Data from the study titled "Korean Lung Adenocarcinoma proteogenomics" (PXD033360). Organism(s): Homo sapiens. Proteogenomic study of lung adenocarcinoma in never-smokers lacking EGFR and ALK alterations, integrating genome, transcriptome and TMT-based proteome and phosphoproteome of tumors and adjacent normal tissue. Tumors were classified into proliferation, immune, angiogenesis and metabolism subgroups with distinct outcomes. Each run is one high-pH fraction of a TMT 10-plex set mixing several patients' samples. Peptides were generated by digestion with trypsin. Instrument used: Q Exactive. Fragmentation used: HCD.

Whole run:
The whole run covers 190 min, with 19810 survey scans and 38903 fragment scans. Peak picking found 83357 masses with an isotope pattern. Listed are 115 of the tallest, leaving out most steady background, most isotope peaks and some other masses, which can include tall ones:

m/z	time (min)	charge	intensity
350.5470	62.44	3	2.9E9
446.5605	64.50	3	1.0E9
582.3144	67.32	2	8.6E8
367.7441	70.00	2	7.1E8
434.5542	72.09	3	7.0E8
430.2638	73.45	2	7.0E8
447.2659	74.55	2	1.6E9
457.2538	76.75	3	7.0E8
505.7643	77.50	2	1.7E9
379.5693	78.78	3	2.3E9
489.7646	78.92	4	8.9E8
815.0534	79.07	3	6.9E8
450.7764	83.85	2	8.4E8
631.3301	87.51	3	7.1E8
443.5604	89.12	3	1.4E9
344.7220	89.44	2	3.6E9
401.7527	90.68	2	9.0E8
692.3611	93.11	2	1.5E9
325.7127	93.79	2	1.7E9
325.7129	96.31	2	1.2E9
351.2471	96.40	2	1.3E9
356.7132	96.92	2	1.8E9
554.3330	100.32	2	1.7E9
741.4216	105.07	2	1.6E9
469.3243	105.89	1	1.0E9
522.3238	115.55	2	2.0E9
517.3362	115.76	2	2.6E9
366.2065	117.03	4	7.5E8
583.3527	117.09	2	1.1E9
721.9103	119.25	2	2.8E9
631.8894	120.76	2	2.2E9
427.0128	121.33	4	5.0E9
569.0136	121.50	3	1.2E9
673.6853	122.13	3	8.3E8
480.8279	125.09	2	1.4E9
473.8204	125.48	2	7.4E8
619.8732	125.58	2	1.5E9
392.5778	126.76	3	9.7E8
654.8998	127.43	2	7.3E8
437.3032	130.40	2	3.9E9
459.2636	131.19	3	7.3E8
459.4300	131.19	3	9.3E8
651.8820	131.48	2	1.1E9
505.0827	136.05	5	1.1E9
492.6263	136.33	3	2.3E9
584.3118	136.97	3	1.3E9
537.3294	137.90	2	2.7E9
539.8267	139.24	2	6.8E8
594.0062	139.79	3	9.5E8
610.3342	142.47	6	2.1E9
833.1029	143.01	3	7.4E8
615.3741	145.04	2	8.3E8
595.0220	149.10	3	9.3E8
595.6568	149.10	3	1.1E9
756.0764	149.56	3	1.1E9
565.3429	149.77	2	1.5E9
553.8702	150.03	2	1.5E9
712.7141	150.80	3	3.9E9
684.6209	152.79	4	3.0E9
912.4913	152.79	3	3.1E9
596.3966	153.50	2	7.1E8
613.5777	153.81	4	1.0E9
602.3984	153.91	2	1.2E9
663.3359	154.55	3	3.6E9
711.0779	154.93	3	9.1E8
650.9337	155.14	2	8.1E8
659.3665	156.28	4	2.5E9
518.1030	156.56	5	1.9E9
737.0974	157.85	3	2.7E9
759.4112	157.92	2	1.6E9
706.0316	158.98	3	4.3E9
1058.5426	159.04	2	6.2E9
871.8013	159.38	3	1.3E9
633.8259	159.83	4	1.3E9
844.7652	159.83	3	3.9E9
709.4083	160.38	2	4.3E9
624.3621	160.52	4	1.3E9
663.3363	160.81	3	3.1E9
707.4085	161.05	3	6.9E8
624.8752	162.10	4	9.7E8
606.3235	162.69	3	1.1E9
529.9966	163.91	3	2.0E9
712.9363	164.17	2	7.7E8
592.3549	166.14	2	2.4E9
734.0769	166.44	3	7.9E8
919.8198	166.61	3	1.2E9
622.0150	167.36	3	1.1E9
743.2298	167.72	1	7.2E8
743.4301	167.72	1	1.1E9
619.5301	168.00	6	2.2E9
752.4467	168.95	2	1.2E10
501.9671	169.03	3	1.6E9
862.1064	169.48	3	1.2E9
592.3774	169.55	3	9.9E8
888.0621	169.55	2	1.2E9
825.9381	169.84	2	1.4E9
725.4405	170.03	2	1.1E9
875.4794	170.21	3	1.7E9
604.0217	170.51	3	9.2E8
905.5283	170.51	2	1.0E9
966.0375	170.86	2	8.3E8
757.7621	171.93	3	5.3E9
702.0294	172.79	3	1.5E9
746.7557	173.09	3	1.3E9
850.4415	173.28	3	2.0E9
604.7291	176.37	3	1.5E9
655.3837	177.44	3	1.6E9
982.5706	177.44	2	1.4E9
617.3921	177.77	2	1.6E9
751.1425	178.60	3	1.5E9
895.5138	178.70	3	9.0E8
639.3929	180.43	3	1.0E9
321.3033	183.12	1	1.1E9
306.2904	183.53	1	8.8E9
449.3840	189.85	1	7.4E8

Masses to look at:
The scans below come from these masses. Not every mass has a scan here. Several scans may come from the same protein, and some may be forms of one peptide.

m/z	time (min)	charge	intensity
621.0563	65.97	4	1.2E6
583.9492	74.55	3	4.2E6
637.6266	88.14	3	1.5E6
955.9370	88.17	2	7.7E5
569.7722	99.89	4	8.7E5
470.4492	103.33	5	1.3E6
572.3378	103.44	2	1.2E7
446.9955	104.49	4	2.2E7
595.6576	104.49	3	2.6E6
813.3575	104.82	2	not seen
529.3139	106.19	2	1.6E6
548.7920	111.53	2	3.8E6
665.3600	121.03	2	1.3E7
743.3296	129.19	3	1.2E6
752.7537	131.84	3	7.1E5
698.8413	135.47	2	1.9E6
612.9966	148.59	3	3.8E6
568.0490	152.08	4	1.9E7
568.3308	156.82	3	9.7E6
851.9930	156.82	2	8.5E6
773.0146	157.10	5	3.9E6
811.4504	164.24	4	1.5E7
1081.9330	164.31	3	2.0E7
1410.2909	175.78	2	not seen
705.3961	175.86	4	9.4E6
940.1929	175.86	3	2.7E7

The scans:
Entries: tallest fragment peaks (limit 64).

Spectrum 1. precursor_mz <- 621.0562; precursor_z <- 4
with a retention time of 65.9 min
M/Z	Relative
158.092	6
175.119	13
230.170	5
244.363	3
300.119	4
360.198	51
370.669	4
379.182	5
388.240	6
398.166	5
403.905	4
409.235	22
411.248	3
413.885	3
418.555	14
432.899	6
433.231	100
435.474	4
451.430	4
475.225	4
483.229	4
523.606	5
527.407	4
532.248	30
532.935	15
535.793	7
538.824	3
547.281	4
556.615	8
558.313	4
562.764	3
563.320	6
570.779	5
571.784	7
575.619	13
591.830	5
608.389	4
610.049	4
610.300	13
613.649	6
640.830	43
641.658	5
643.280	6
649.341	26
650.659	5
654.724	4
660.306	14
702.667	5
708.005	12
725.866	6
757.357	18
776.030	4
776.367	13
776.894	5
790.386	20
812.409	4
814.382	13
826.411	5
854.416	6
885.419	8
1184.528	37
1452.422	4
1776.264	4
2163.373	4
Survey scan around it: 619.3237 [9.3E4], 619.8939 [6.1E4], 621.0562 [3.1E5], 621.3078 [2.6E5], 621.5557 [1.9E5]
Possible sequences:
- [TMT6plex]-GTP[Oxidation]GTRGPRGDP[Oxidation]GEAGPQGDQGR [0.70]
Source protein: Collagen alpha-1(VI) chain (COL6A1, P12109), if the peptide is right
Annotated peaks: y1-NH3 at 158.092; y1 at 175.119; tag ion at 230.170; int. P[Oxidation]GE at 300.119; y3 at 360.198; y7-NH3²⁺ at 370.669; y7²⁺ at 379.182; b2 at 388.240; int. PQGD at 398.166; b11³⁺ at 433.231; y4 at 475.225; y5 at 532.248; b14³⁺ at 532.935; b15³⁺ at 556.615; b4 at 558.313; b9²⁺ at 563.320; b16³⁺ at 575.619; b10²⁺ at 591.830; b11-NH3²⁺ at 640.830; y6-NH3 at 643.280; b11²⁺ at 649.341; b18³⁺ at 650.659; y6 at 660.306; b20³⁺ at 708.005; b13-NH3²⁺ at 725.866; y7 at 757.357; b14-NH3²⁺ at 790.386; y8 at 814.382; b16-NH3²⁺ at 854.416; y9 at 885.419; y12 at 1184.528

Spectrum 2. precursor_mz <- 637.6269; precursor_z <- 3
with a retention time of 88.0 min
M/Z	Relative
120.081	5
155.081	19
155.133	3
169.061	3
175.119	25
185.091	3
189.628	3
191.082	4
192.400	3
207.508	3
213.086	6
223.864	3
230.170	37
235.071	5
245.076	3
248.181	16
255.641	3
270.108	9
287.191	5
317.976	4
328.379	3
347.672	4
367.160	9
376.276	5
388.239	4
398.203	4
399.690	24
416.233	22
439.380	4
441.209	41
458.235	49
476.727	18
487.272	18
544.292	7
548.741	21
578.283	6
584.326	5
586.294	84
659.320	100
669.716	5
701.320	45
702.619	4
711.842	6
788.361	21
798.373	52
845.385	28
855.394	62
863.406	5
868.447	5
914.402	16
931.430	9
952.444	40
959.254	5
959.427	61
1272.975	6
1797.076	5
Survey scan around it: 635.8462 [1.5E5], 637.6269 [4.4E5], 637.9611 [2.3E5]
Possible sequences:
- [TMT6plex]-GEAGDEGNPGPDGAPGER [0.99]
Source protein: Collagen alpha-1(VI) chain (COL6A1, P12109)
Annotated peaks: int. PG at 155.081; y1 at 175.119; int. PD-CO at 185.091; int. PD at 213.086; tag ion at 230.170; int. DE at 245.076; int. GPD at 270.108; b1 at 287.191; int. PGPD at 367.160; a2 at 388.239; y8²⁺ at 399.690; b2 at 416.233; y4-NH3 at 441.209; y4 at 458.235; y10²⁺ at 476.727; b3 at 487.272; b4 at 544.292; y6 at 586.294; b5 at 659.320; y7 at 701.320; b6 at 788.361; y8 at 798.373; b7 at 845.385; y9 at 855.394; a8 at 931.430; y10 at 952.444; b8 at 959.427

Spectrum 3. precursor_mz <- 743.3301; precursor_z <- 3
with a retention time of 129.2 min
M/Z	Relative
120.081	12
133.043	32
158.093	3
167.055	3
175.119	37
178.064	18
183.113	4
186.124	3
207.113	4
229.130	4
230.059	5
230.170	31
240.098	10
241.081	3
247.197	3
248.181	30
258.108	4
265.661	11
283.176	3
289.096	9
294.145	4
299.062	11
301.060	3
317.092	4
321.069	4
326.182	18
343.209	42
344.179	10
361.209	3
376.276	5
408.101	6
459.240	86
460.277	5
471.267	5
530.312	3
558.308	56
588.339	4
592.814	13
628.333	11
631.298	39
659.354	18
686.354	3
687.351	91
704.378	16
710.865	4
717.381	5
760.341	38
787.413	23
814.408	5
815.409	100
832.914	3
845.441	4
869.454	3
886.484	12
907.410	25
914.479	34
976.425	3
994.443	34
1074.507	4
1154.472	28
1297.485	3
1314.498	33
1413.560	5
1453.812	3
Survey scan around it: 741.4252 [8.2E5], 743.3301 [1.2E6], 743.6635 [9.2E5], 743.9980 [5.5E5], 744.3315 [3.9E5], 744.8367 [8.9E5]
Possible sequences:
- [TMT6plex]-NN[Deamidated]VEQVC[Carbamidomethyl]C[Carbamidomethyl]SFEC[Carbamidomethyl]QPAR [0.60]
- [TMT6plex]-N[Deamidated]NVEQVC[Carbamidomethyl]C[Carbamidomethyl]SFEC[Carbamidomethyl]QPAR [0.40]
Source protein: Collagen alpha-1(VI) chain (COL6A1, P12109)
Annotated peaks for the first candidate: immonium F at 120.081; immonium C(cam) at 133.043; y1-NH3 at 158.093; y1 at 175.119; y2-NH3 at 229.130; tag ion at 230.170; int. EQ-H2O at 240.098; int. EQ at 258.108; int. C[Carbamidomethyl]Q at 289.096; int. C[Carbamidomethyl]C[Carbamidomethyl] at 321.069; y3-NH3 at 326.182; y3 at 343.209; int. C[Carbamidomethyl]C[Carbamidomethyl]S at 408.101; b2 at 459.240; y4 at 471.267; a3 at 530.312; b3 at 558.308; y5 at 631.298; a4 at 659.354; b4 at 687.351; y6 at 760.341; a5 at 787.413; b5 at 815.409; a6 at 886.484; y7 at 907.410; b6 at 914.479; y8-H2O at 976.425; y8 at 994.443; b7 at 1074.507; y9 at 1154.472; y10-NH3 at 1297.485; y10 at 1314.498; y11 at 1413.560

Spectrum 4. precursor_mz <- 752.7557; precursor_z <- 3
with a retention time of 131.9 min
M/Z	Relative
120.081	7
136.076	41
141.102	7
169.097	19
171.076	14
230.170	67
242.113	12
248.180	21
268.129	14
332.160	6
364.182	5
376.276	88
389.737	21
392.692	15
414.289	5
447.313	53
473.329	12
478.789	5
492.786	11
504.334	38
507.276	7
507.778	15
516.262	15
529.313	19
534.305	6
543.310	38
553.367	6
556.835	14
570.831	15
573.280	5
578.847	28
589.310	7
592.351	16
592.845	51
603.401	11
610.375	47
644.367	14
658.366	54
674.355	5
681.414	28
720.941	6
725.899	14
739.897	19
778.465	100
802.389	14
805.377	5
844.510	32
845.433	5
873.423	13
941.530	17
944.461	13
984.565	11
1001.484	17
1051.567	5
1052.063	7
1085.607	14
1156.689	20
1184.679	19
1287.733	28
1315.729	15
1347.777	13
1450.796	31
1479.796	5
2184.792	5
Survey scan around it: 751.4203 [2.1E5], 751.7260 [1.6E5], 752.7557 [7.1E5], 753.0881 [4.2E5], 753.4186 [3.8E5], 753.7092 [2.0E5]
Possible sequences:
- [TMT6plex]-AIRPTSETVMYPAYAK[TMT6plex] [0.99]
Source protein: Bifunctional glutamate/proline--tRNA ligase (EPRS1, P07814)
Annotated peaks: immonium Y at 136.076; int. PA-CO at 141.102; int. PA at 169.097; tag ion at 230.170; int. YPA at 332.160; y1 at 376.276; y5²⁺ at 389.737; b2 at 414.289; y2 at 447.313; b7²⁺ at 492.786; b8-H2O²⁺ at 534.305; b8²⁺ at 543.310; b3-NH3 at 553.367; b9²⁺ at 592.845; y3 at 610.375; b10²⁺ at 658.366; y4 at 681.414; b11²⁺ at 739.897; y5 at 778.465; y6 at 941.530; b7 at 984.565; b8 at 1085.607; a9 at 1156.689; b9 at 1184.679; a10 at 1287.733; b10 at 1315.729

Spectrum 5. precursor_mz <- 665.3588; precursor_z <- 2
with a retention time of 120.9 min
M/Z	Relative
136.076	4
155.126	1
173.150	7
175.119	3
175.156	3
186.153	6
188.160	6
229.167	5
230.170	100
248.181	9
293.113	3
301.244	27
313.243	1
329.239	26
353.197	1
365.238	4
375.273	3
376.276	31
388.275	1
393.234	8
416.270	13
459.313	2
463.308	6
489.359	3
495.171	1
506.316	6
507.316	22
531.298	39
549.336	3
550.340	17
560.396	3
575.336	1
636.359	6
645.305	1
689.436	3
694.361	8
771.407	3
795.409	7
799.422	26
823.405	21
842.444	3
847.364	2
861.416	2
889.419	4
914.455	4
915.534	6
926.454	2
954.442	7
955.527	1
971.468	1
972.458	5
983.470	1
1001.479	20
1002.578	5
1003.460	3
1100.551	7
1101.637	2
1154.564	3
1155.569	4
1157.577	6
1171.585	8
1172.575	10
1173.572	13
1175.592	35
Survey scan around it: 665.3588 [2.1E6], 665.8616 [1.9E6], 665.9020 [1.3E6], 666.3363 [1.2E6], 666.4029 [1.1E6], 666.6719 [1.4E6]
Possible sequences:
- [TMT6plex]-VSDYEMK[TMT6plex] [0.99]
Source protein: Proliferating cell nuclear antigen (PCNA, P12004)
Annotated peaks: immonium Y at 136.076; tag ion at 230.170; int. YE at 293.113; a1 at 301.244; b1 at 329.239; y1 at 376.276; a2 at 388.275; b2 at 416.270; int. SDYE at 495.171; y2 at 507.316; b3 at 531.298; y3 at 636.359; b4 at 694.361; a5 at 795.409; y4 at 799.422; b5 at 823.405; y5 at 914.455; a6 at 926.454; b6 at 954.442; y6-H2O at 983.470; y6 at 1001.479
Probable co-eluting peptide: [TMT6plex]-VSPEEAIK[TMT6plex] (2+, m/z 665.90): y2 at 489.359; y3 at 560.396; y4 at 689.436; b5 at 771.407; b6 at 842.444; y6 at 915.534; b7 at 955.527

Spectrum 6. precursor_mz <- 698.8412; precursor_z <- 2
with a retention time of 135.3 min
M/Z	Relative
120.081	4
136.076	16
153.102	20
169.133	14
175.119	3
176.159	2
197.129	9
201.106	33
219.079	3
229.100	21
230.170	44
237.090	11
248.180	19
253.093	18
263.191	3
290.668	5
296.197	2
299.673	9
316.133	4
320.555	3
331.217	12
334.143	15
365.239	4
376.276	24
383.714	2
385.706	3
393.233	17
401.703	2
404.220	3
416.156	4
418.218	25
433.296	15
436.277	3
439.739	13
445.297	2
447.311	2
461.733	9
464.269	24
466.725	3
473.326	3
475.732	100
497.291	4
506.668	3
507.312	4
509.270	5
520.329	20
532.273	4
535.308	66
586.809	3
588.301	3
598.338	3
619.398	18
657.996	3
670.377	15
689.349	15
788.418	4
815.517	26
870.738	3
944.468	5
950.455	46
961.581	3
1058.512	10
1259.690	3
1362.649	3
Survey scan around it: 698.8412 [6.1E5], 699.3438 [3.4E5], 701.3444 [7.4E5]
Possible sequences:
- [TMT6plex]-YAAYHDLPMS [0.80]
Source protein: Deoxyribose-phosphate aldolase (DERA, Q9Y315), if the peptide is right
Annotated peaks: immonium Y at 136.076; int. PM-CO at 201.106; y2-H2O at 219.079; int. PM at 229.100; tag ion at 230.170; y2 at 237.090; int. HD at 253.093; y3-H2O at 316.133; y3 at 334.143; a1 at 365.239; b1 at 393.233; int. YHD at 416.156; b5²⁺ at 418.218; a2 at 436.277; b2 at 464.269; b6-H2O²⁺ at 466.725; b6²⁺ at 475.732; a3 at 507.312; b7²⁺ at 532.273; b3 at 535.308; b6 at 950.455

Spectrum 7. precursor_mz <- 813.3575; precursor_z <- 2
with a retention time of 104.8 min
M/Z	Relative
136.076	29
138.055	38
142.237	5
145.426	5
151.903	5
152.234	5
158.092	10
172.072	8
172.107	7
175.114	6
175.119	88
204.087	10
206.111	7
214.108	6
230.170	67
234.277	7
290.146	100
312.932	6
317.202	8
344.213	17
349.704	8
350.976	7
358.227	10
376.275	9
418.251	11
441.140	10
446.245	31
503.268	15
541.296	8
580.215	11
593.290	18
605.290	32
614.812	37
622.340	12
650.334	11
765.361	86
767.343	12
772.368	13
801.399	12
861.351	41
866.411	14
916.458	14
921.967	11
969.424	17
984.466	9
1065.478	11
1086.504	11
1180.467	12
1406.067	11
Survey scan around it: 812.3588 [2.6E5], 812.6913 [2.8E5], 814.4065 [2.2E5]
Possible sequences:
- [TMT6plex]-SEGFDTYRC[Trioxidation]DR [0.90]
Source protein: Proliferating cell nuclear antigen (PCNA, P12004)
Annotated peaks: immonium Y at 136.076; y1-NH3 at 158.092; y1 at 175.119; tag ion at 230.170; y2 at 290.146; b1 at 317.202; a2 at 418.251; y3 at 441.140; b2 at 446.245; b3 at 503.268; y4-NH3 at 580.215; b8²⁺ at 593.290; a4 at 622.340; b4 at 650.334; b5 at 765.361; y6 at 861.351; b6 at 866.411; y9 at 1180.467

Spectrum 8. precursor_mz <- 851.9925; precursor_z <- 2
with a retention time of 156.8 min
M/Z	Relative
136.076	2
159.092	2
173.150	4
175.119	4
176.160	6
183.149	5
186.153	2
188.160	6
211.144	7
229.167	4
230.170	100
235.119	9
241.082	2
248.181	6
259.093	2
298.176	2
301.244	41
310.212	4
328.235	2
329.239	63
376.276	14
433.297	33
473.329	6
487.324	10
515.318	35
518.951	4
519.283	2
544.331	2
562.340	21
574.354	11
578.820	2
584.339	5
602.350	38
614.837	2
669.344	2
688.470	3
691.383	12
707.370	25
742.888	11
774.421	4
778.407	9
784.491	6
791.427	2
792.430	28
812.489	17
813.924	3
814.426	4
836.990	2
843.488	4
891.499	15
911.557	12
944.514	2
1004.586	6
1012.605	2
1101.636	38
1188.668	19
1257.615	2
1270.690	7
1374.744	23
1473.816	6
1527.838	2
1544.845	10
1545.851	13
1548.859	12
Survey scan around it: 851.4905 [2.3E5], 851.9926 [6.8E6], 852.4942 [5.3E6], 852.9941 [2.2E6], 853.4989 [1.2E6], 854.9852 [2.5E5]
Possible sequences:
- [TMT6plex]-VWSPLVTEEGK[TMT6plex] [0.99]
Source protein: PDZ and LIM domain protein 1 (PDLIM1, O00151)
Annotated peaks: immonium W at 159.092; int. PL-CO at 183.149; int. PL at 211.144; tag ion at 230.170; int. EE-H2O at 241.082; int. EE at 259.093; int. SPL at 298.176; a1 at 301.244; int. PLV at 310.212; b1 at 329.239; y1 at 376.276; y2 at 433.297; a2 at 487.324; b2 at 515.318; y3-H2O at 544.331; y3 at 562.340; a3 at 574.354; b3-H2O at 584.339; b3 at 602.350; int. PLVTEE at 669.344; y4 at 691.383; y5-H2O at 774.421; a5 at 784.491; y5 at 792.430; b5 at 812.489; y6 at 891.499; b6 at 911.557; y7 at 1004.586; b7 at 1012.605; y8 at 1101.636; y9 at 1188.668; b9 at 1270.690; y10 at 1374.744

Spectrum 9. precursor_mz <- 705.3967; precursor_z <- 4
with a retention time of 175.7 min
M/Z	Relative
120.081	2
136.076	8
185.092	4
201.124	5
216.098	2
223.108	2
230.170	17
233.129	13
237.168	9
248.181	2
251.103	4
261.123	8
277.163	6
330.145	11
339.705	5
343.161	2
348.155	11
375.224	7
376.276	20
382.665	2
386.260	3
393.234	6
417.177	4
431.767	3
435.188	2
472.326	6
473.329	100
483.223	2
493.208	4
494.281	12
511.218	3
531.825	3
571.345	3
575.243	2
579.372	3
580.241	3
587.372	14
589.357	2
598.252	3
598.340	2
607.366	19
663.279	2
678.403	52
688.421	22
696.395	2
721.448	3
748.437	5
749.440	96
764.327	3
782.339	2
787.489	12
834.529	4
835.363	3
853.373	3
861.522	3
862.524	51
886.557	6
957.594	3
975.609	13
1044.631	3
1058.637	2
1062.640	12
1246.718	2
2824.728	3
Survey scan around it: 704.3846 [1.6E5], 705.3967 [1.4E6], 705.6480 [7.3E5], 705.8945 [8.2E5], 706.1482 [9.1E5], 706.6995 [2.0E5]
Possible sequences:
- [TMT6plex]-YTIAALLSPYSYSTTAVVTNPK[TMT6plex] [0.99]
Source protein: Transthyretin (TTR, P02766)
Annotated peaks: immonium Y at 136.076; int. SP at 185.092; int. LS at 201.124; int. TN at 216.098; int. YS-CO at 223.108; tag ion at 230.170; int. PY-CO at 233.129; y2²⁺ at 237.168; int. YS at 251.103; int. PY at 261.123; int. SPY-H2O at 330.145; int. SPY at 348.155; y1 at 376.276; b1 at 393.234; int. SPYS at 435.188; y2 at 473.329; b2 at 494.281; int. PYSY at 511.218; y9-H2O²⁺ at 571.345; a3 at 579.372; y3 at 587.372; b3-H2O at 589.357; int. PYSYS at 598.252; b3 at 607.366; b4 at 678.403; y4 at 688.421; y11-H2O²⁺ at 696.395; a5 at 721.448; b5 at 749.440; y5 at 787.489; a6 at 834.529; b6 at 862.524; y6 at 886.557; y7 at 957.594; b7 at 975.609; b8-H2O at 1044.631; y8 at 1058.637; b8 at 1062.640; y10 at 1246.718

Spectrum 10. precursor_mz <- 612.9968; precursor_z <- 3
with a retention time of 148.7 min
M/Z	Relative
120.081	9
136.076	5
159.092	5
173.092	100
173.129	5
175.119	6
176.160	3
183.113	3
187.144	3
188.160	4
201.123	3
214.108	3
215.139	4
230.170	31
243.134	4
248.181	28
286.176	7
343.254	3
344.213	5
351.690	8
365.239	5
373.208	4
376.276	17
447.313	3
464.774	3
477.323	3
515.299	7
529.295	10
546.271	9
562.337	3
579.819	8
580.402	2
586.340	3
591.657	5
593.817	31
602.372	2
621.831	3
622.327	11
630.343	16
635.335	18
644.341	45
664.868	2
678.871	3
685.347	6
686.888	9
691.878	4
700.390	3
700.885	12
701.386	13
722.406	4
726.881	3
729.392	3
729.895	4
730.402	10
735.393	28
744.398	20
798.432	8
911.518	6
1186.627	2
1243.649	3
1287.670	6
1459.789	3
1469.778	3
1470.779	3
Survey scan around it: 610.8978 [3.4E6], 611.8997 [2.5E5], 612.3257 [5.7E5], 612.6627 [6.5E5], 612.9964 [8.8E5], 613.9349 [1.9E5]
Possible sequences:
- [TMT6plex]-NSDRLIEETISIAM[Oxidation] [0.90]
Source protein: Golgi SNAP receptor complex member 1 (GOSR1, O95249)
Annotated peaks: y2-CH4SO at 173.092; tag ion at 230.170; y3-CH4SO at 286.176; b1 at 344.213; b4²⁺ at 351.690; y4-CH4SO at 373.208; b6²⁺ at 464.774; b7²⁺ at 529.295; b3 at 546.271; precursor-CH4SO³⁺ at 591.657; b8²⁺ at 593.817; b9-H2O²⁺ at 635.335; b9²⁺ at 644.341; b4-NH3 at 685.347; b10-H2O²⁺ at 691.878; b10²⁺ at 700.885; b10²⁺ 13C at 701.386; b11-H2O²⁺ at 735.393; b11²⁺ at 744.398; b5-NH3 at 798.432; b6-NH3 at 911.518; b8 at 1186.627; b9 at 1287.670; b11-H2O at 1469.778; b11-H2O 13C at 1470.779

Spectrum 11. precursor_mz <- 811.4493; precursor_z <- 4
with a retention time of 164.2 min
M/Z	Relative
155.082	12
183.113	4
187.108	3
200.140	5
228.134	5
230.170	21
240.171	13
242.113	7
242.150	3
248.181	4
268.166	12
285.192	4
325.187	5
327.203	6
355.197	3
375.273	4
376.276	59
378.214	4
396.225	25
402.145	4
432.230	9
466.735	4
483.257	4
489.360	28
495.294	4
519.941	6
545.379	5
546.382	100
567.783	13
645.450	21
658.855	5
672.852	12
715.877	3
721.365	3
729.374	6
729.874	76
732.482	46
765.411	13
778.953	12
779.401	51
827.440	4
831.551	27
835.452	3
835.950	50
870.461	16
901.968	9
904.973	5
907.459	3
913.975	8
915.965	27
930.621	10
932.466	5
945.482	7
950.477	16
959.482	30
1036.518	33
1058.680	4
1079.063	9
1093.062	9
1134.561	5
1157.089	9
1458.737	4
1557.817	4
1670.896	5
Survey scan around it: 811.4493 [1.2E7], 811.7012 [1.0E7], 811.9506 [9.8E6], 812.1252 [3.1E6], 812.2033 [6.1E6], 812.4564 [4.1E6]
Possible sequences:
- [TMT6plex]-SDTQRDTTPLNVLC[Carbamidomethyl]SPGIQVVSVGIK[TMT6plex] [0.99]
Source protein: Collagen alpha-1(VI) chain (COL6A1, P12109)
Annotated peaks: int. PG at 155.082; int. VS at 187.108; int. LN-CO at 200.140; int. LN at 228.134; tag ion at 230.170; int. SPG at 242.113; int. IQ at 242.150; int. PGI at 268.166; int. PLN at 325.187; int. LNV at 327.203; int. SPGI at 355.197; y1 at 376.276; int. PGIQ at 396.225; int. C[Carbamidomethyl]SPG at 402.145; b2 at 432.230; b6²⁺ at 466.735; y2 at 489.360; int. PGIQV at 495.294; y3 at 546.382; b8²⁺ at 567.783; y4 at 645.450; b10²⁺ at 672.852; b11-NH3²⁺ at 721.365; b11²⁺ at 729.874; y5 at 732.482; b12²⁺ at 779.401; b13-NH3²⁺ at 827.440; y6 at 831.551; b13²⁺ at 835.950; b14-NH3²⁺ at 907.459; b14²⁺ at 915.965; y7 at 930.621; b6 at 932.466; b15-H2O²⁺ at 950.477; b15²⁺ at 959.482; b17²⁺ at 1036.518; y8 at 1058.680; b18²⁺ at 1093.062; b8 at 1134.561; b19²⁺ at 1157.089; b11 at 1458.737; b12 at 1557.817; b13 at 1670.896

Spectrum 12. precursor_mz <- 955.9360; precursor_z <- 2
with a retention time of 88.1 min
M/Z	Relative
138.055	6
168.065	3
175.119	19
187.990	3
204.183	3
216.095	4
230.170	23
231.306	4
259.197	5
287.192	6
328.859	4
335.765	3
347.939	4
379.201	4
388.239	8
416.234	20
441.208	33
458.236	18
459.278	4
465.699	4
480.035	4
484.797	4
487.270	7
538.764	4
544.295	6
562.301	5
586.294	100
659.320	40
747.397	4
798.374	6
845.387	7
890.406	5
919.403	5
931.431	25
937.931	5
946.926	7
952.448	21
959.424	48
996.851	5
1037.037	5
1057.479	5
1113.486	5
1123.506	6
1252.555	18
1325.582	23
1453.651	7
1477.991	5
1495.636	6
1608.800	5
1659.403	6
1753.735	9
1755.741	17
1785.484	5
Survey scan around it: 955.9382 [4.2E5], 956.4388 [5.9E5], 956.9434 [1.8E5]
The same neutral mass as scan 2, in a different charge state and at about the same time. Shared peaks include scan 2's b5, b7, b8, y1, y4, y6, y8 and y10.
Possible sequences:
- [TMT6plex]-GEAGDEGNPGPDGAPGER [0.99]
Source protein: Collagen alpha-1(VI) chain (COL6A1, P12109)
Annotated peaks: y1 at 175.119; tag ion at 230.170; a1 at 259.197; b1 at 287.192; a2 at 388.239; b2 at 416.234; y4-NH3 at 441.208; y4 at 458.236; a3 at 459.278; b3 at 487.270; b4 at 544.295; y6 at 586.294; b5 at 659.320; y8 at 798.374; b7 at 845.387; a8 at 931.431; precursor-H2O²⁺ at 946.926; y10 at 952.448; b8 at 959.424; y12 at 1123.506; y13 at 1252.555; b12 at 1325.582; b14 at 1453.651; y16 at 1495.636

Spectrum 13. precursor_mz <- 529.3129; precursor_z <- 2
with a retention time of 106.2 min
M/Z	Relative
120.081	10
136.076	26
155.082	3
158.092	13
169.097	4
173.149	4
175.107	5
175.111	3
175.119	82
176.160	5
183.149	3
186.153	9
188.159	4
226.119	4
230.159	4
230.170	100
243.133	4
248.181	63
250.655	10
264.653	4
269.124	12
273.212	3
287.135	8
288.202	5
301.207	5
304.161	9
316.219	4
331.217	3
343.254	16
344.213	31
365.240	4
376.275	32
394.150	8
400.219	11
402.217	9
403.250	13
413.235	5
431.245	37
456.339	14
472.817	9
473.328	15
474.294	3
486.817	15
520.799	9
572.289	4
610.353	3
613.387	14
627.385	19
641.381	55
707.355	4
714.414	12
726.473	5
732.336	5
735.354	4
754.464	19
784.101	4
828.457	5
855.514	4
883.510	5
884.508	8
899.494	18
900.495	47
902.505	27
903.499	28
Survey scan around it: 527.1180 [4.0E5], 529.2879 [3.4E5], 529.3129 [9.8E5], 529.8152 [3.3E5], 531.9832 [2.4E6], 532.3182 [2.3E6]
Possible sequences:
- [TMT6plex]-NSPLLER [0.95]
Source protein: Serine/threonine-protein kinase MARK2 (MARK2, Q7KZI7)
Annotated peaks: y1-NH3 at 158.092; y1 at 175.119; tag ion at 230.170; y2-NH3 at 287.135; y2 at 304.161; a1 at 316.219; b1 at 344.213; y3-NH3 at 400.219; a2 at 403.250; b2-H2O at 413.235; b2 at 431.245; precursor-NH3²⁺ at 520.799; y5-NH3 at 610.353; a4 at 613.387; y5 at 627.385; b4 at 641.381; y6 at 714.414; a5 at 726.473; b5 at 754.464; a6 at 855.514; b6 at 883.510

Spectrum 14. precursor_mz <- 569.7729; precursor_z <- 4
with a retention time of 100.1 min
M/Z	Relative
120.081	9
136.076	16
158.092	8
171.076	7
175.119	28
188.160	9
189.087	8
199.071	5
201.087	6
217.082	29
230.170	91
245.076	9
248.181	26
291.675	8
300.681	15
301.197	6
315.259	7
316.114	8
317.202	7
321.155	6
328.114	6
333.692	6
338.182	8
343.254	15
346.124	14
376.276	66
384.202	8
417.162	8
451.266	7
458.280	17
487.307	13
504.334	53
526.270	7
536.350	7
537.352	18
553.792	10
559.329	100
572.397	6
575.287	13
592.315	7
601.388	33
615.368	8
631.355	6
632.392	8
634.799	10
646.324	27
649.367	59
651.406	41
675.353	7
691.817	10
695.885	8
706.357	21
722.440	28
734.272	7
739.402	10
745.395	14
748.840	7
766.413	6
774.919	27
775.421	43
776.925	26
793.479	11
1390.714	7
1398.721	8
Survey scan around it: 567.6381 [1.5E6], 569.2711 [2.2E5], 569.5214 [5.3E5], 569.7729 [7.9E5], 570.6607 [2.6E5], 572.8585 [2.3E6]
Possible sequences:
- [TMT6plex]-IDM[Oxidation]SSNNGC[Carbamidomethyl]MRDPTLYR picked at isotope +1 [0.90]
Source protein: Bifunctional glutamate/proline--tRNA ligase (EPRS1, P07814)
Annotated peaks: immonium Y at 136.076; y1-NH3 at 158.092; y1 at 175.119; tag ion at 230.170; a1 at 315.259; y2-NH3 at 321.155; y2 at 338.182; b1 at 343.254; y3 at 451.266; b2 at 458.280; y8²⁺ at 526.270; y5-H2O at 631.355; y10²⁺ at 634.799; y5 at 649.367; y11²⁺ at 691.817; y12²⁺ at 748.840

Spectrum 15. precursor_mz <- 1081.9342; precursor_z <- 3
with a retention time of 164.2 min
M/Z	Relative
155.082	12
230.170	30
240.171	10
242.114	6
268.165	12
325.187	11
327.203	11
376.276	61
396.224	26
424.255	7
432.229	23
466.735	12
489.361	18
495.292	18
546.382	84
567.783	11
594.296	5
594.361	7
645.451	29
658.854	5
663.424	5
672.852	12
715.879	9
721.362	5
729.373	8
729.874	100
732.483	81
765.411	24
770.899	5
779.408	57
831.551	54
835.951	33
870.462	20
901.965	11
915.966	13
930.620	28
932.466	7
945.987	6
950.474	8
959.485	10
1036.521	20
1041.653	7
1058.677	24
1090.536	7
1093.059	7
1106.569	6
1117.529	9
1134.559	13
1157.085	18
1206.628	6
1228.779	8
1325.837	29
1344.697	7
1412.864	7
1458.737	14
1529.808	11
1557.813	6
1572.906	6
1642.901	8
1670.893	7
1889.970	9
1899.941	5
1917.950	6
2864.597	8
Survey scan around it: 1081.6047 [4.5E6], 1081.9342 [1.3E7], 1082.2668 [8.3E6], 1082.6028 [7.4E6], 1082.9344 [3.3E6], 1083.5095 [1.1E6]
Possible sequences:
- [TMT6plex]-SDTQRDTTPLNVLC[Carbamidomethyl]SPGIQVVSVGIK[TMT6plex] picked at isotope +1 [0.99]
Source protein: Collagen alpha-1(VI) chain (COL6A1, P12109)
Annotated peaks: int. PG at 155.082; tag ion at 230.170; int. SPG at 242.114; int. PGI at 268.165; int. PLN at 325.187; int. LNV at 327.203; y1 at 376.276; int. PGIQ at 396.224; int. PLNV at 424.255; b2 at 432.229; b6²⁺ at 466.735; y2 at 489.361; int. PGIQV at 495.292; y3 at 546.382; b8²⁺ at 567.783; int. PGIQVV at 594.361; y4 at 645.451; y11²⁺ at 663.424; b10²⁺ at 672.852; b11-NH3²⁺ at 721.362; b11²⁺ at 729.874; y5 at 732.483; b12-NH3²⁺ at 770.899; b12²⁺ at 779.408; y6 at 831.551; b13²⁺ at 835.951; b14²⁺ at 915.966; y7 at 930.620; b6 at 932.466; b15-H2O²⁺ at 950.474; b15²⁺ at 959.485; b17²⁺ at 1036.521; y8-NH3 at 1041.653; y8 at 1058.677; b18²⁺ at 1093.059; a8 at 1106.569; b8-NH3 at 1117.529; b8 at 1134.559; b19²⁺ at 1157.085; b20²⁺ at 1206.628; y10 at 1228.779; y11 at 1325.837; b10 at 1344.697; y12 at 1412.864; b11 at 1458.737; a12 at 1529.808; b12 at 1557.813; y13 at 1572.906; a13 at 1642.901; b13 at 1670.893; a15 at 1889.970; b15-H2O at 1899.941; b15 at 1917.950

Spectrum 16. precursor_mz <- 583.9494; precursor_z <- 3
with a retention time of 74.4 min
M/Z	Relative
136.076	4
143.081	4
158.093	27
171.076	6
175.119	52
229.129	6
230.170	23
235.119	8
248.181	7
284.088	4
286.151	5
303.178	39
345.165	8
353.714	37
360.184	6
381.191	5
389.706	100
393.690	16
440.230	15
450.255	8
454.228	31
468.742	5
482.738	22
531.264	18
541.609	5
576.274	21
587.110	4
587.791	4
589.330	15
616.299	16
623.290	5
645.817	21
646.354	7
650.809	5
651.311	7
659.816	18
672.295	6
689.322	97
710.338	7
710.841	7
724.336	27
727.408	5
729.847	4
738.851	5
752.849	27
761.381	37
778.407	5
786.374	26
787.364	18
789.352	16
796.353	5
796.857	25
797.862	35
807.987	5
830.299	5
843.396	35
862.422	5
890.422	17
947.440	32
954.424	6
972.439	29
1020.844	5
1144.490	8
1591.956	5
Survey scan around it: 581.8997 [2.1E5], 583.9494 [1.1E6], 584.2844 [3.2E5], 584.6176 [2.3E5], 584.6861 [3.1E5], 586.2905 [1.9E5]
Possible sequences:
- [TMT6plex]-GYRGDEGPP[Oxidation]GSEGAR [0.90]
Source protein: Collagen alpha-1(VI) chain (COL6A1, P12109)
Annotated peaks: immonium Y at 136.076; int. P[Oxidation]G-CO at 143.081; y1-NH3 at 158.093; int. P[Oxidation]G at 171.076; y1 at 175.119; y2-NH3 at 229.129; tag ion at 230.170; y3-NH3 at 286.151; y3 at 303.178; y7²⁺ at 345.165; b5-NH3²⁺ at 381.191; b5²⁺ at 389.706; y8²⁺ at 393.690; b2 at 450.255; b6²⁺ at 454.228; b7²⁺ at 482.738; b8²⁺ at 531.264; y6 at 576.274; b9²⁺ at 587.791; b3-NH3 at 589.330; b10²⁺ at 616.299; b4-NH3 at 646.354; b11²⁺ at 659.816; y7-NH3 at 672.295; y7 at 689.322; b12²⁺ at 724.336; b13²⁺ at 752.849; b5-NH3 at 761.381; b5 at 778.407; y8 at 786.374; y9 at 843.396; b6-NH3 at 890.422; b7-NH3 at 947.440; y10-H2O at 954.424; y10 at 972.439; y12 at 1144.490

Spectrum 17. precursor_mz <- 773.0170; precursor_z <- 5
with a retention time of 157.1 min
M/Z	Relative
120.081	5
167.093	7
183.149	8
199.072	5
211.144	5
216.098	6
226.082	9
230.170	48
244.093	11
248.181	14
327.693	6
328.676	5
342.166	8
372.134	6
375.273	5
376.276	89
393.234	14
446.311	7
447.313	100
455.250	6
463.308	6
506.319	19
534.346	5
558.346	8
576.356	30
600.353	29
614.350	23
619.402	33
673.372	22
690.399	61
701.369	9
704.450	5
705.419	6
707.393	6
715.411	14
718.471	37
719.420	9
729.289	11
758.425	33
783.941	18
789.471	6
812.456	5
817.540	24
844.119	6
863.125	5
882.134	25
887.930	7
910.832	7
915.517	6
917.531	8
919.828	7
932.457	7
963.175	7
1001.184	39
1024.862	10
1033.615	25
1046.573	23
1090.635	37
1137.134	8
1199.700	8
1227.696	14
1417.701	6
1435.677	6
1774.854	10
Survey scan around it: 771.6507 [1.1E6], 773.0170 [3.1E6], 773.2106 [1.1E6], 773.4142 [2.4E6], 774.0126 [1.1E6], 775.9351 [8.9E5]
Possible sequences:
- [TMT6plex]-YLIVVTDGHPLEGYK[TMT6plex]EPC[Carbamidomethyl]GGLEDAVNEAK[TMT6plex] [0.90]
Source protein: Collagen alpha-1(VI) chain (COL6A1, P12109)
Annotated peaks: int. PL-CO at 183.149; int. PL at 211.144; int. NE-CO at 216.098; int. NE-H2O at 226.082; tag ion at 230.170; int. NE at 244.093; int. PC[Carbamidomethyl]GG at 372.134; y1 at 376.276; b1 at 393.234; y2 at 447.313; b2 at 506.319; y3-H2O at 558.346; y3 at 576.356; b9²⁺ at 614.350; b3 at 619.402; y4-NH3 at 673.372; y4 at 690.399; int. EGYK[TMT6plex] at 707.393; b15³⁺ at 715.411; b4 at 718.471; b11²⁺ at 719.420; b16³⁺ at 758.425; b12²⁺ at 783.941; y5 at 789.471; b13²⁺ at 812.456; b5 at 817.540; b18³⁺ at 844.119; b19³⁺ at 863.125; b20³⁺ at 882.134; int. PLEGYK[TMT6plex] at 917.531; b21³⁺ at 919.828; b23³⁺ at 1001.184; b24³⁺ at 1024.862; b7 at 1033.615; b8 at 1090.635; b16²⁺ at 1137.134; a9 at 1199.700; b9 at 1227.696

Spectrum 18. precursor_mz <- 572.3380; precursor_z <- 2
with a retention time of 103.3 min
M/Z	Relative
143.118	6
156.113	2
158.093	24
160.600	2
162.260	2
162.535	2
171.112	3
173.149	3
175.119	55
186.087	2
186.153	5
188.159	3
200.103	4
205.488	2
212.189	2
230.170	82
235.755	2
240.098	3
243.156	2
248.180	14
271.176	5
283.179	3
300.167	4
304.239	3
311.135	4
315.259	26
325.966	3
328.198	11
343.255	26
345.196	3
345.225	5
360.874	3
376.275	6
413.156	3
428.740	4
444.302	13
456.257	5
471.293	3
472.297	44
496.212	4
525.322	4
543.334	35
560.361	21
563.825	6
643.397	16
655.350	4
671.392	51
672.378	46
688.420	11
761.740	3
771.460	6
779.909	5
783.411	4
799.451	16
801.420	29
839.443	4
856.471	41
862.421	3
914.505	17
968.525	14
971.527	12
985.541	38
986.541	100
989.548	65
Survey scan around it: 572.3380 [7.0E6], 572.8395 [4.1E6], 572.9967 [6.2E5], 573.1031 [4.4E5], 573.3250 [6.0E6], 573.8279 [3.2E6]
Possible sequences:
- [TMT6plex]-LEAQQGLR [0.99]
Source protein: Plasmalemma vesicle-associated protein (PLVAP, Q9BX97)
Annotated peaks: int. GL-CO at 143.118; y1-NH3 at 158.093; int. GL at 171.112; y1 at 175.119; int. QG at 186.087; int. AQ at 200.103; tag ion at 230.170; y2-NH3 at 271.176; a1 at 315.259; y3-NH3 at 328.198; b1 at 343.255; y3 at 345.225; a2 at 444.302; y4-NH3 at 456.257; b2 at 472.297; b3-H2O at 525.322; b3 at 543.334; precursor-NH3²⁺ at 563.825; a4 at 643.397; y6-NH3 at 655.350; b4 at 671.392; y6 at 672.378; a5 at 771.460; y7-H2O at 783.411; b5 at 799.451; y7 at 801.420; b6-NH3 at 839.443; b6 at 856.471

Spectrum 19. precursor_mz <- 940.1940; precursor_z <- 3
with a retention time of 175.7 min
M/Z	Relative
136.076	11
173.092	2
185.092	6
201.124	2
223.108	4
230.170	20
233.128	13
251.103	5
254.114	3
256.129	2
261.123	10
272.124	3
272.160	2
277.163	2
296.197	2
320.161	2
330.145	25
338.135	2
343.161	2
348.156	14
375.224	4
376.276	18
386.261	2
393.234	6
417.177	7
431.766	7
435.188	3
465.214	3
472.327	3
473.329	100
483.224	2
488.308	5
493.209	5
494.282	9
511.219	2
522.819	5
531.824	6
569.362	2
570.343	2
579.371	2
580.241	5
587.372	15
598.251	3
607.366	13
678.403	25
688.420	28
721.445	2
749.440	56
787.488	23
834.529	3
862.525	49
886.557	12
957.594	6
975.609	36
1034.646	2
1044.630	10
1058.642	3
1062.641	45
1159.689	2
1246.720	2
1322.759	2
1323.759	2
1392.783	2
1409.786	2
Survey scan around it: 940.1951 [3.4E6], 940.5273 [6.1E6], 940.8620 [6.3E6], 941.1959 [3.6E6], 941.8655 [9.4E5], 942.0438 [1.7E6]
The same neutral mass as scan 9, at another charge and at about the same time. Recurring here: scan 9's y2, y3, y4, y5, y6, y7, y8 and y10.
Possible sequences:
- [TMT6plex]-YTIAALLSPYSYSTTAVVTNPK[TMT6plex] [0.99]
Source protein: Transthyretin (TTR, P02766)
Annotated peaks: immonium Y at 136.076; int. TA at 173.092; int. SP at 185.092; int. LS at 201.124; int. YS-CO at 223.108; tag ion at 230.170; int. PY-CO at 233.128; int. YS at 251.103; int. PY at 261.123; int. TAV at 272.160; int. SPY-H2O at 330.145; int. SYS at 338.135; int. SPY at 348.156; y1 at 376.276; b1 at 393.234; int. SPYS at 435.188; y2 at 473.329; b2 at 494.282; int. PYSY at 511.219; y3-H2O at 569.362; y3-NH3 at 570.343; a3 at 579.371; y3 at 587.372; int. PYSYS at 598.251; b3 at 607.366; b4 at 678.403; y4 at 688.420; a5 at 721.445; b5 at 749.440; y5 at 787.488; a6 at 834.529; b6 at 862.525; y6 at 886.557; y7 at 957.594; b7 at 975.609; a8 at 1034.646; b8-H2O at 1044.630; y8 at 1058.642; b8 at 1062.641; b9 at 1159.689; y10 at 1246.720; b10 at 1322.759; b10 13C at 1323.759; b11 at 1409.786

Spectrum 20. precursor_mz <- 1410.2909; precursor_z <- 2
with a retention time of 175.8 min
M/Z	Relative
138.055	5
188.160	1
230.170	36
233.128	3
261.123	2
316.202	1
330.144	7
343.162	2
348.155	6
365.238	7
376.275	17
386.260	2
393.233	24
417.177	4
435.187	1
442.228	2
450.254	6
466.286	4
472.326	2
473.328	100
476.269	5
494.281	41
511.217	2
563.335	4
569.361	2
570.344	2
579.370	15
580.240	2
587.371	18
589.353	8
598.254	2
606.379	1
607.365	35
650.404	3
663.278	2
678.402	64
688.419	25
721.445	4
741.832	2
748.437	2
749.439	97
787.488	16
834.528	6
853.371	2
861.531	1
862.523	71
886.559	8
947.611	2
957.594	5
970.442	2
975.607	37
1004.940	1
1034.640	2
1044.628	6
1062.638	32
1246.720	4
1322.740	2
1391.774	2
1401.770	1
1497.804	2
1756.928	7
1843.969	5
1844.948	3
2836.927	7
Possible sequences:
- [TMT6plex]-YTIAALLSPYSYSTTAVVTNPK[TMT6plex] picked at isotope +1 [0.99]
Source protein: Transthyretin (TTR, P02766)
Annotated peaks: tag ion at 230.170; int. PY-CO at 233.128; int. PY at 261.123; int. SPY-H2O at 330.144; int. SPY at 348.155; a1 at 365.238; y1 at 376.275; b1 at 393.233; int. SPYS at 435.187; a2 at 466.286; y2 at 473.328; b2-H2O at 476.269; b2 at 494.281; int. PYSY at 511.217; y3-H2O at 569.361; y3-NH3 at 570.344; a3 at 579.370; y3 at 587.371; b3-H2O at 589.353; int. PYSYS at 598.254; b3 at 607.365; a4 at 650.404; b4 at 678.402; y4 at 688.419; a5 at 721.445; b5 at 749.439; y5 at 787.488; a6 at 834.528; b6 at 862.523; y6 at 886.559; a7 at 947.611; y7 at 957.594; b7 at 975.607; a8 at 1034.640; b8-H2O at 1044.628; b8 at 1062.638; y10 at 1246.720; b11-H2O at 1391.774; y14 at 1756.928; y15 at 1843.969

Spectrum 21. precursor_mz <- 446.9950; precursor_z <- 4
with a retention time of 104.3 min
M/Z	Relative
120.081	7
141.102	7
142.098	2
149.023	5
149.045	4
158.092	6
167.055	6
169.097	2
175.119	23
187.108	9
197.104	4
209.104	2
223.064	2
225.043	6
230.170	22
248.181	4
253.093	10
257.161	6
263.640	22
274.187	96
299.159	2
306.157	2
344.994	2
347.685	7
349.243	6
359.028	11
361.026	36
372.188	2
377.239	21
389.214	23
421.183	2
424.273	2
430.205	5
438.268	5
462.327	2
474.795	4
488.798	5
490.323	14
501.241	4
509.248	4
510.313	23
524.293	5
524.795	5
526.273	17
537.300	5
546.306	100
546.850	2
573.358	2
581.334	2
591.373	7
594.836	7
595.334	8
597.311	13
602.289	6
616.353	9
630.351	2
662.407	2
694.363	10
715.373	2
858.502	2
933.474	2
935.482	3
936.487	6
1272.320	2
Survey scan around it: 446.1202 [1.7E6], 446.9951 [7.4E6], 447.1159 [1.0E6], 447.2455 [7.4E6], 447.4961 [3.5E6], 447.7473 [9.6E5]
Possible sequences:
- [TMT6plex]-FLTAGRTDPAHDVR [0.99]
Source protein: Collagen alpha-1(VI) chain (COL6A1, P12109)
Annotated peaks: immonium F at 120.081; int. PA-CO at 141.102; y1-NH3 at 158.092; int. PA at 169.097; y1 at 175.119; int. AH at 209.104; tag ion at 230.170; int. HD at 253.093; y2-NH3 at 257.161; y4²⁺ at 263.640; y2 at 274.187; y5²⁺ at 299.159; int. PAH at 306.157; y6²⁺ at 347.685; a1 at 349.243; y3-NH3 at 372.188; b1 at 377.239; y3 at 389.214; int. DPAH at 421.183; int. GRTD at 430.205; b6²⁺ at 438.268; a2 at 462.327; b2 at 490.323; y4-NH3 at 509.248; y4 at 526.273; b8-H2O²⁺ at 537.300; b8²⁺ at 546.306; b3-H2O at 573.358; b3 at 591.373; b9²⁺ at 594.836; b9²⁺ 13C at 595.334; y5 at 597.311; b10²⁺ at 630.351; b4 at 662.407; y6 at 694.363; b6-NH3 at 858.502

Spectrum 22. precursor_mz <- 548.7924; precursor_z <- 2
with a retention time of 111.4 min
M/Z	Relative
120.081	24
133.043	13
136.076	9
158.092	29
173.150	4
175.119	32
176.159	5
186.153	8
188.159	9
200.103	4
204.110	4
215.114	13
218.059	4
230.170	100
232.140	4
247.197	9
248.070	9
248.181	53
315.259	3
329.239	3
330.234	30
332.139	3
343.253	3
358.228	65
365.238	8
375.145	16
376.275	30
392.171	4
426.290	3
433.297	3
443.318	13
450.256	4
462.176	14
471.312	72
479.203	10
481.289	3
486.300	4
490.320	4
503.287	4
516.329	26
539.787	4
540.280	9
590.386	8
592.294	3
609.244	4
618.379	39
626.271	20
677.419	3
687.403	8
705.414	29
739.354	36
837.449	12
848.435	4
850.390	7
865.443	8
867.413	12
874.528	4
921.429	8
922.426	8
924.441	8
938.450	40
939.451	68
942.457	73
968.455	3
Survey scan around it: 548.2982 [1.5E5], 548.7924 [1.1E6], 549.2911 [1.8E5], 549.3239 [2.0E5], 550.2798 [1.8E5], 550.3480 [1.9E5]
Possible sequences:
- [TMT6plex]-QIFSC[Carbamidomethyl]GR [0.99]
Source protein: SWI/SNF-related matrix-associated actin-dependent regulator of chromatin subfamily D member 2 (SMARCD2, Q92925)
Annotated peaks: immonium F at 120.081; immonium C(cam) at 133.043; y1-NH3 at 158.092; y1 at 175.119; y2-NH3 at 215.114; int. C[Carbamidomethyl]G at 218.059; tag ion at 230.170; y2 at 232.140; int. SC[Carbamidomethyl] at 248.070; a1 at 330.234; b1 at 358.228; y3-NH3 at 375.145; y3 at 392.171; a2 at 443.318; y4-NH3 at 462.176; b2 at 471.312; y4 at 479.203; precursor-H2O²⁺ at 539.787; precursor-NH3²⁺ at 540.280; a3 at 590.386; y5-NH3 at 609.244; b3 at 618.379; y5 at 626.271; a4 at 677.419; b4-H2O at 687.403; b4 at 705.414; y6 at 739.354; a5 at 837.449; b5 at 865.443

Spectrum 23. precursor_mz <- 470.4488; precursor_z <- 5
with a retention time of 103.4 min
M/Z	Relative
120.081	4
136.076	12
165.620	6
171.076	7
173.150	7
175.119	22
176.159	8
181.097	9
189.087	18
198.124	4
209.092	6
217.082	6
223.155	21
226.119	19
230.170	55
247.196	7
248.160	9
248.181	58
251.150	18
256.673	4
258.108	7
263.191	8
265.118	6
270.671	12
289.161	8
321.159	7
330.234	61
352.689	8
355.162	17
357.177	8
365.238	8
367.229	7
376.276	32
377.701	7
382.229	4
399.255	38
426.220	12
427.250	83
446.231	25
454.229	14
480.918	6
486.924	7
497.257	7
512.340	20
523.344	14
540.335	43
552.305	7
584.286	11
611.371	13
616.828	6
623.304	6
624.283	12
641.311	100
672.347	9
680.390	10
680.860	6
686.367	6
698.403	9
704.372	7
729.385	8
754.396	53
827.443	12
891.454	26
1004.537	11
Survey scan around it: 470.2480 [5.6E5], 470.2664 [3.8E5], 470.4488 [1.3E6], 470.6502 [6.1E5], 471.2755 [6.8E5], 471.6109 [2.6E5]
Possible sequences:
- [TMT6plex]-M[Oxidation]NLASEPQEVLHIGSAHNR [0.90]
Source protein: PDZ and LIM domain protein 1 (PDLIM1, O00151)
Annotated peaks: y1 at 175.119; tag ion at 230.170; y2 at 289.161; y6²⁺ at 321.159; int. EPQ at 355.162; int. QEV at 357.177; y7²⁺ at 377.701; y3 at 426.220; b2-CH4SO at 427.250; y8²⁺ at 446.231; int. PQEV at 454.229; y4 at 497.257; b3-CH4SO at 540.335; y10²⁺ at 552.305; y5 at 584.286; b4-CH4SO at 611.371; y11²⁺ at 616.828; y6-H2O at 623.304; y6-NH3 at 624.283; y6 at 641.311; y12-NH3²⁺ at 672.347; y12²⁺ at 680.860; b5-CH4SO at 698.403; int. PQEVLH at 704.372; y13²⁺ at 729.385; y7 at 754.396; b6-CH4SO at 827.443; y9 at 1004.537

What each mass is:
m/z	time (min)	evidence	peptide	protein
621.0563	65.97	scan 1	[TMT6plex]-GTP[Oxidation]GTRGPRGDP[Oxidation]GEAGPQGDQGR (uncertain)	COL6A1, if the peptide is right
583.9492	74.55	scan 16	[TMT6plex]-GYRGDEGPP[Oxidation]GSEGAR	COL6A1
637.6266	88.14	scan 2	[TMT6plex]-GEAGDEGNPGPDGAPGER	COL6A1
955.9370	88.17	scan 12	[TMT6plex]-GEAGDEGNPGPDGAPGER	COL6A1
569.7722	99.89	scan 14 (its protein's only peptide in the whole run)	[TMT6plex]-IDM[Oxidation]SSNNGC[Carbamidomethyl]MRDPTLYR picked at isotope +1	EPRS1 (rests on one peptide)
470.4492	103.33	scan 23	[TMT6plex]-M[Oxidation]NLASEPQEVLHIGSAHNR	PDLIM1
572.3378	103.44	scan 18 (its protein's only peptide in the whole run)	[TMT6plex]-LEAQQGLR	PLVAP (rests on one peptide)
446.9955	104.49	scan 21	[TMT6plex]-FLTAGRTDPAHDVR	COL6A1
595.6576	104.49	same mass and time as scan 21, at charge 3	[TMT6plex]-FLTAGRTDPAHDVR	COL6A1
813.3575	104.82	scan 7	[TMT6plex]-SEGFDTYRC[Trioxidation]DR	PCNA
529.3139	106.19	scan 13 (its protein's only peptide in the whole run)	[TMT6plex]-NSPLLER	MARK2 (rests on one peptide)
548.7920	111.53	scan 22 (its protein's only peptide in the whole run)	[TMT6plex]-QIFSC[Carbamidomethyl]GR	SMARCD2 (rests on one peptide)
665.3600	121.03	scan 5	[TMT6plex]-VSDYEMK[TMT6plex]	PCNA
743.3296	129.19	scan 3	[TMT6plex]-NN[Deamidated]VEQVC[Carbamidomethyl]C[Carbamidomethyl]SFEC[Carbamidomethyl]QPAR (site uncertain)	COL6A1
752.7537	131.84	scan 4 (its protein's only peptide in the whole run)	[TMT6plex]-AIRPTSETVMYPAYAK[TMT6plex]	EPRS1 (rests on one peptide)
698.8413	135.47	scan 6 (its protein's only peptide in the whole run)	[TMT6plex]-YAAYHDLPMS (uncertain)	DERA, if the peptide is right (rests on one peptide)
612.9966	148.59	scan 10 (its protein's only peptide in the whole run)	[TMT6plex]-NSDRLIEETISIAM[Oxidation]	GOSR1 (rests on one peptide)
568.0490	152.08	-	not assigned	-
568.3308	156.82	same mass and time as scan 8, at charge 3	[TMT6plex]-VWSPLVTEEGK[TMT6plex]	PDLIM1
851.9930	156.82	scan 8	[TMT6plex]-VWSPLVTEEGK[TMT6plex]	PDLIM1
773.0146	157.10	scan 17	[TMT6plex]-YLIVVTDGHPLEGYK[TMT6plex]EPC[Carbamidomethyl]GGLEDAVNEAK[TMT6plex]	COL6A1
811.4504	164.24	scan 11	[TMT6plex]-SDTQRDTTPLNVLC[Carbamidomethyl]SPGIQVVSVGIK[TMT6plex]	COL6A1
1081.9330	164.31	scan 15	[TMT6plex]-SDTQRDTTPLNVLC[Carbamidomethyl]SPGIQVVSVGIK[TMT6plex] picked at isotope +1	COL6A1
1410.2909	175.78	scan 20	[TMT6plex]-YTIAALLSPYSYSTTAVVTNPK[TMT6plex] picked at isotope +1	TTR
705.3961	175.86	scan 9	[TMT6plex]-YTIAALLSPYSYSTTAVVTNPK[TMT6plex]	TTR
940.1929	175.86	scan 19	[TMT6plex]-YTIAALLSPYSYSTTAVVTNPK[TMT6plex]	TTR

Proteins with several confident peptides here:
- Scans 2, 3, 11, 12, 15, 16, 17 and 21: 6 peptides of Collagen alpha-1(VI) chain (COL6A1, P12109). These scans cover residues 152-180, 241-256, 407-424, 476-490, 732-757 and 859-872 of its 1028 residues. Scan 1 may belong here too.
- Scans 4 and 14: 2 peptides of Bifunctional glutamate/proline--tRNA ligase (EPRS1, P07814). These scans cover residues 342-358 and 1117-1132 of its 1512 residues.
- Scans 5 and 7: 2 peptides of Proliferating cell nuclear antigen (PCNA, P12004). These scans cover residues 54-64 and 111-117 of its 261 residues.
- Scans 8 and 23: 2 peptides of PDZ and LIM domain protein 1 (PDLIM1, O00151). These scans cover residues 88-98 and 104-122 of its 329 residues.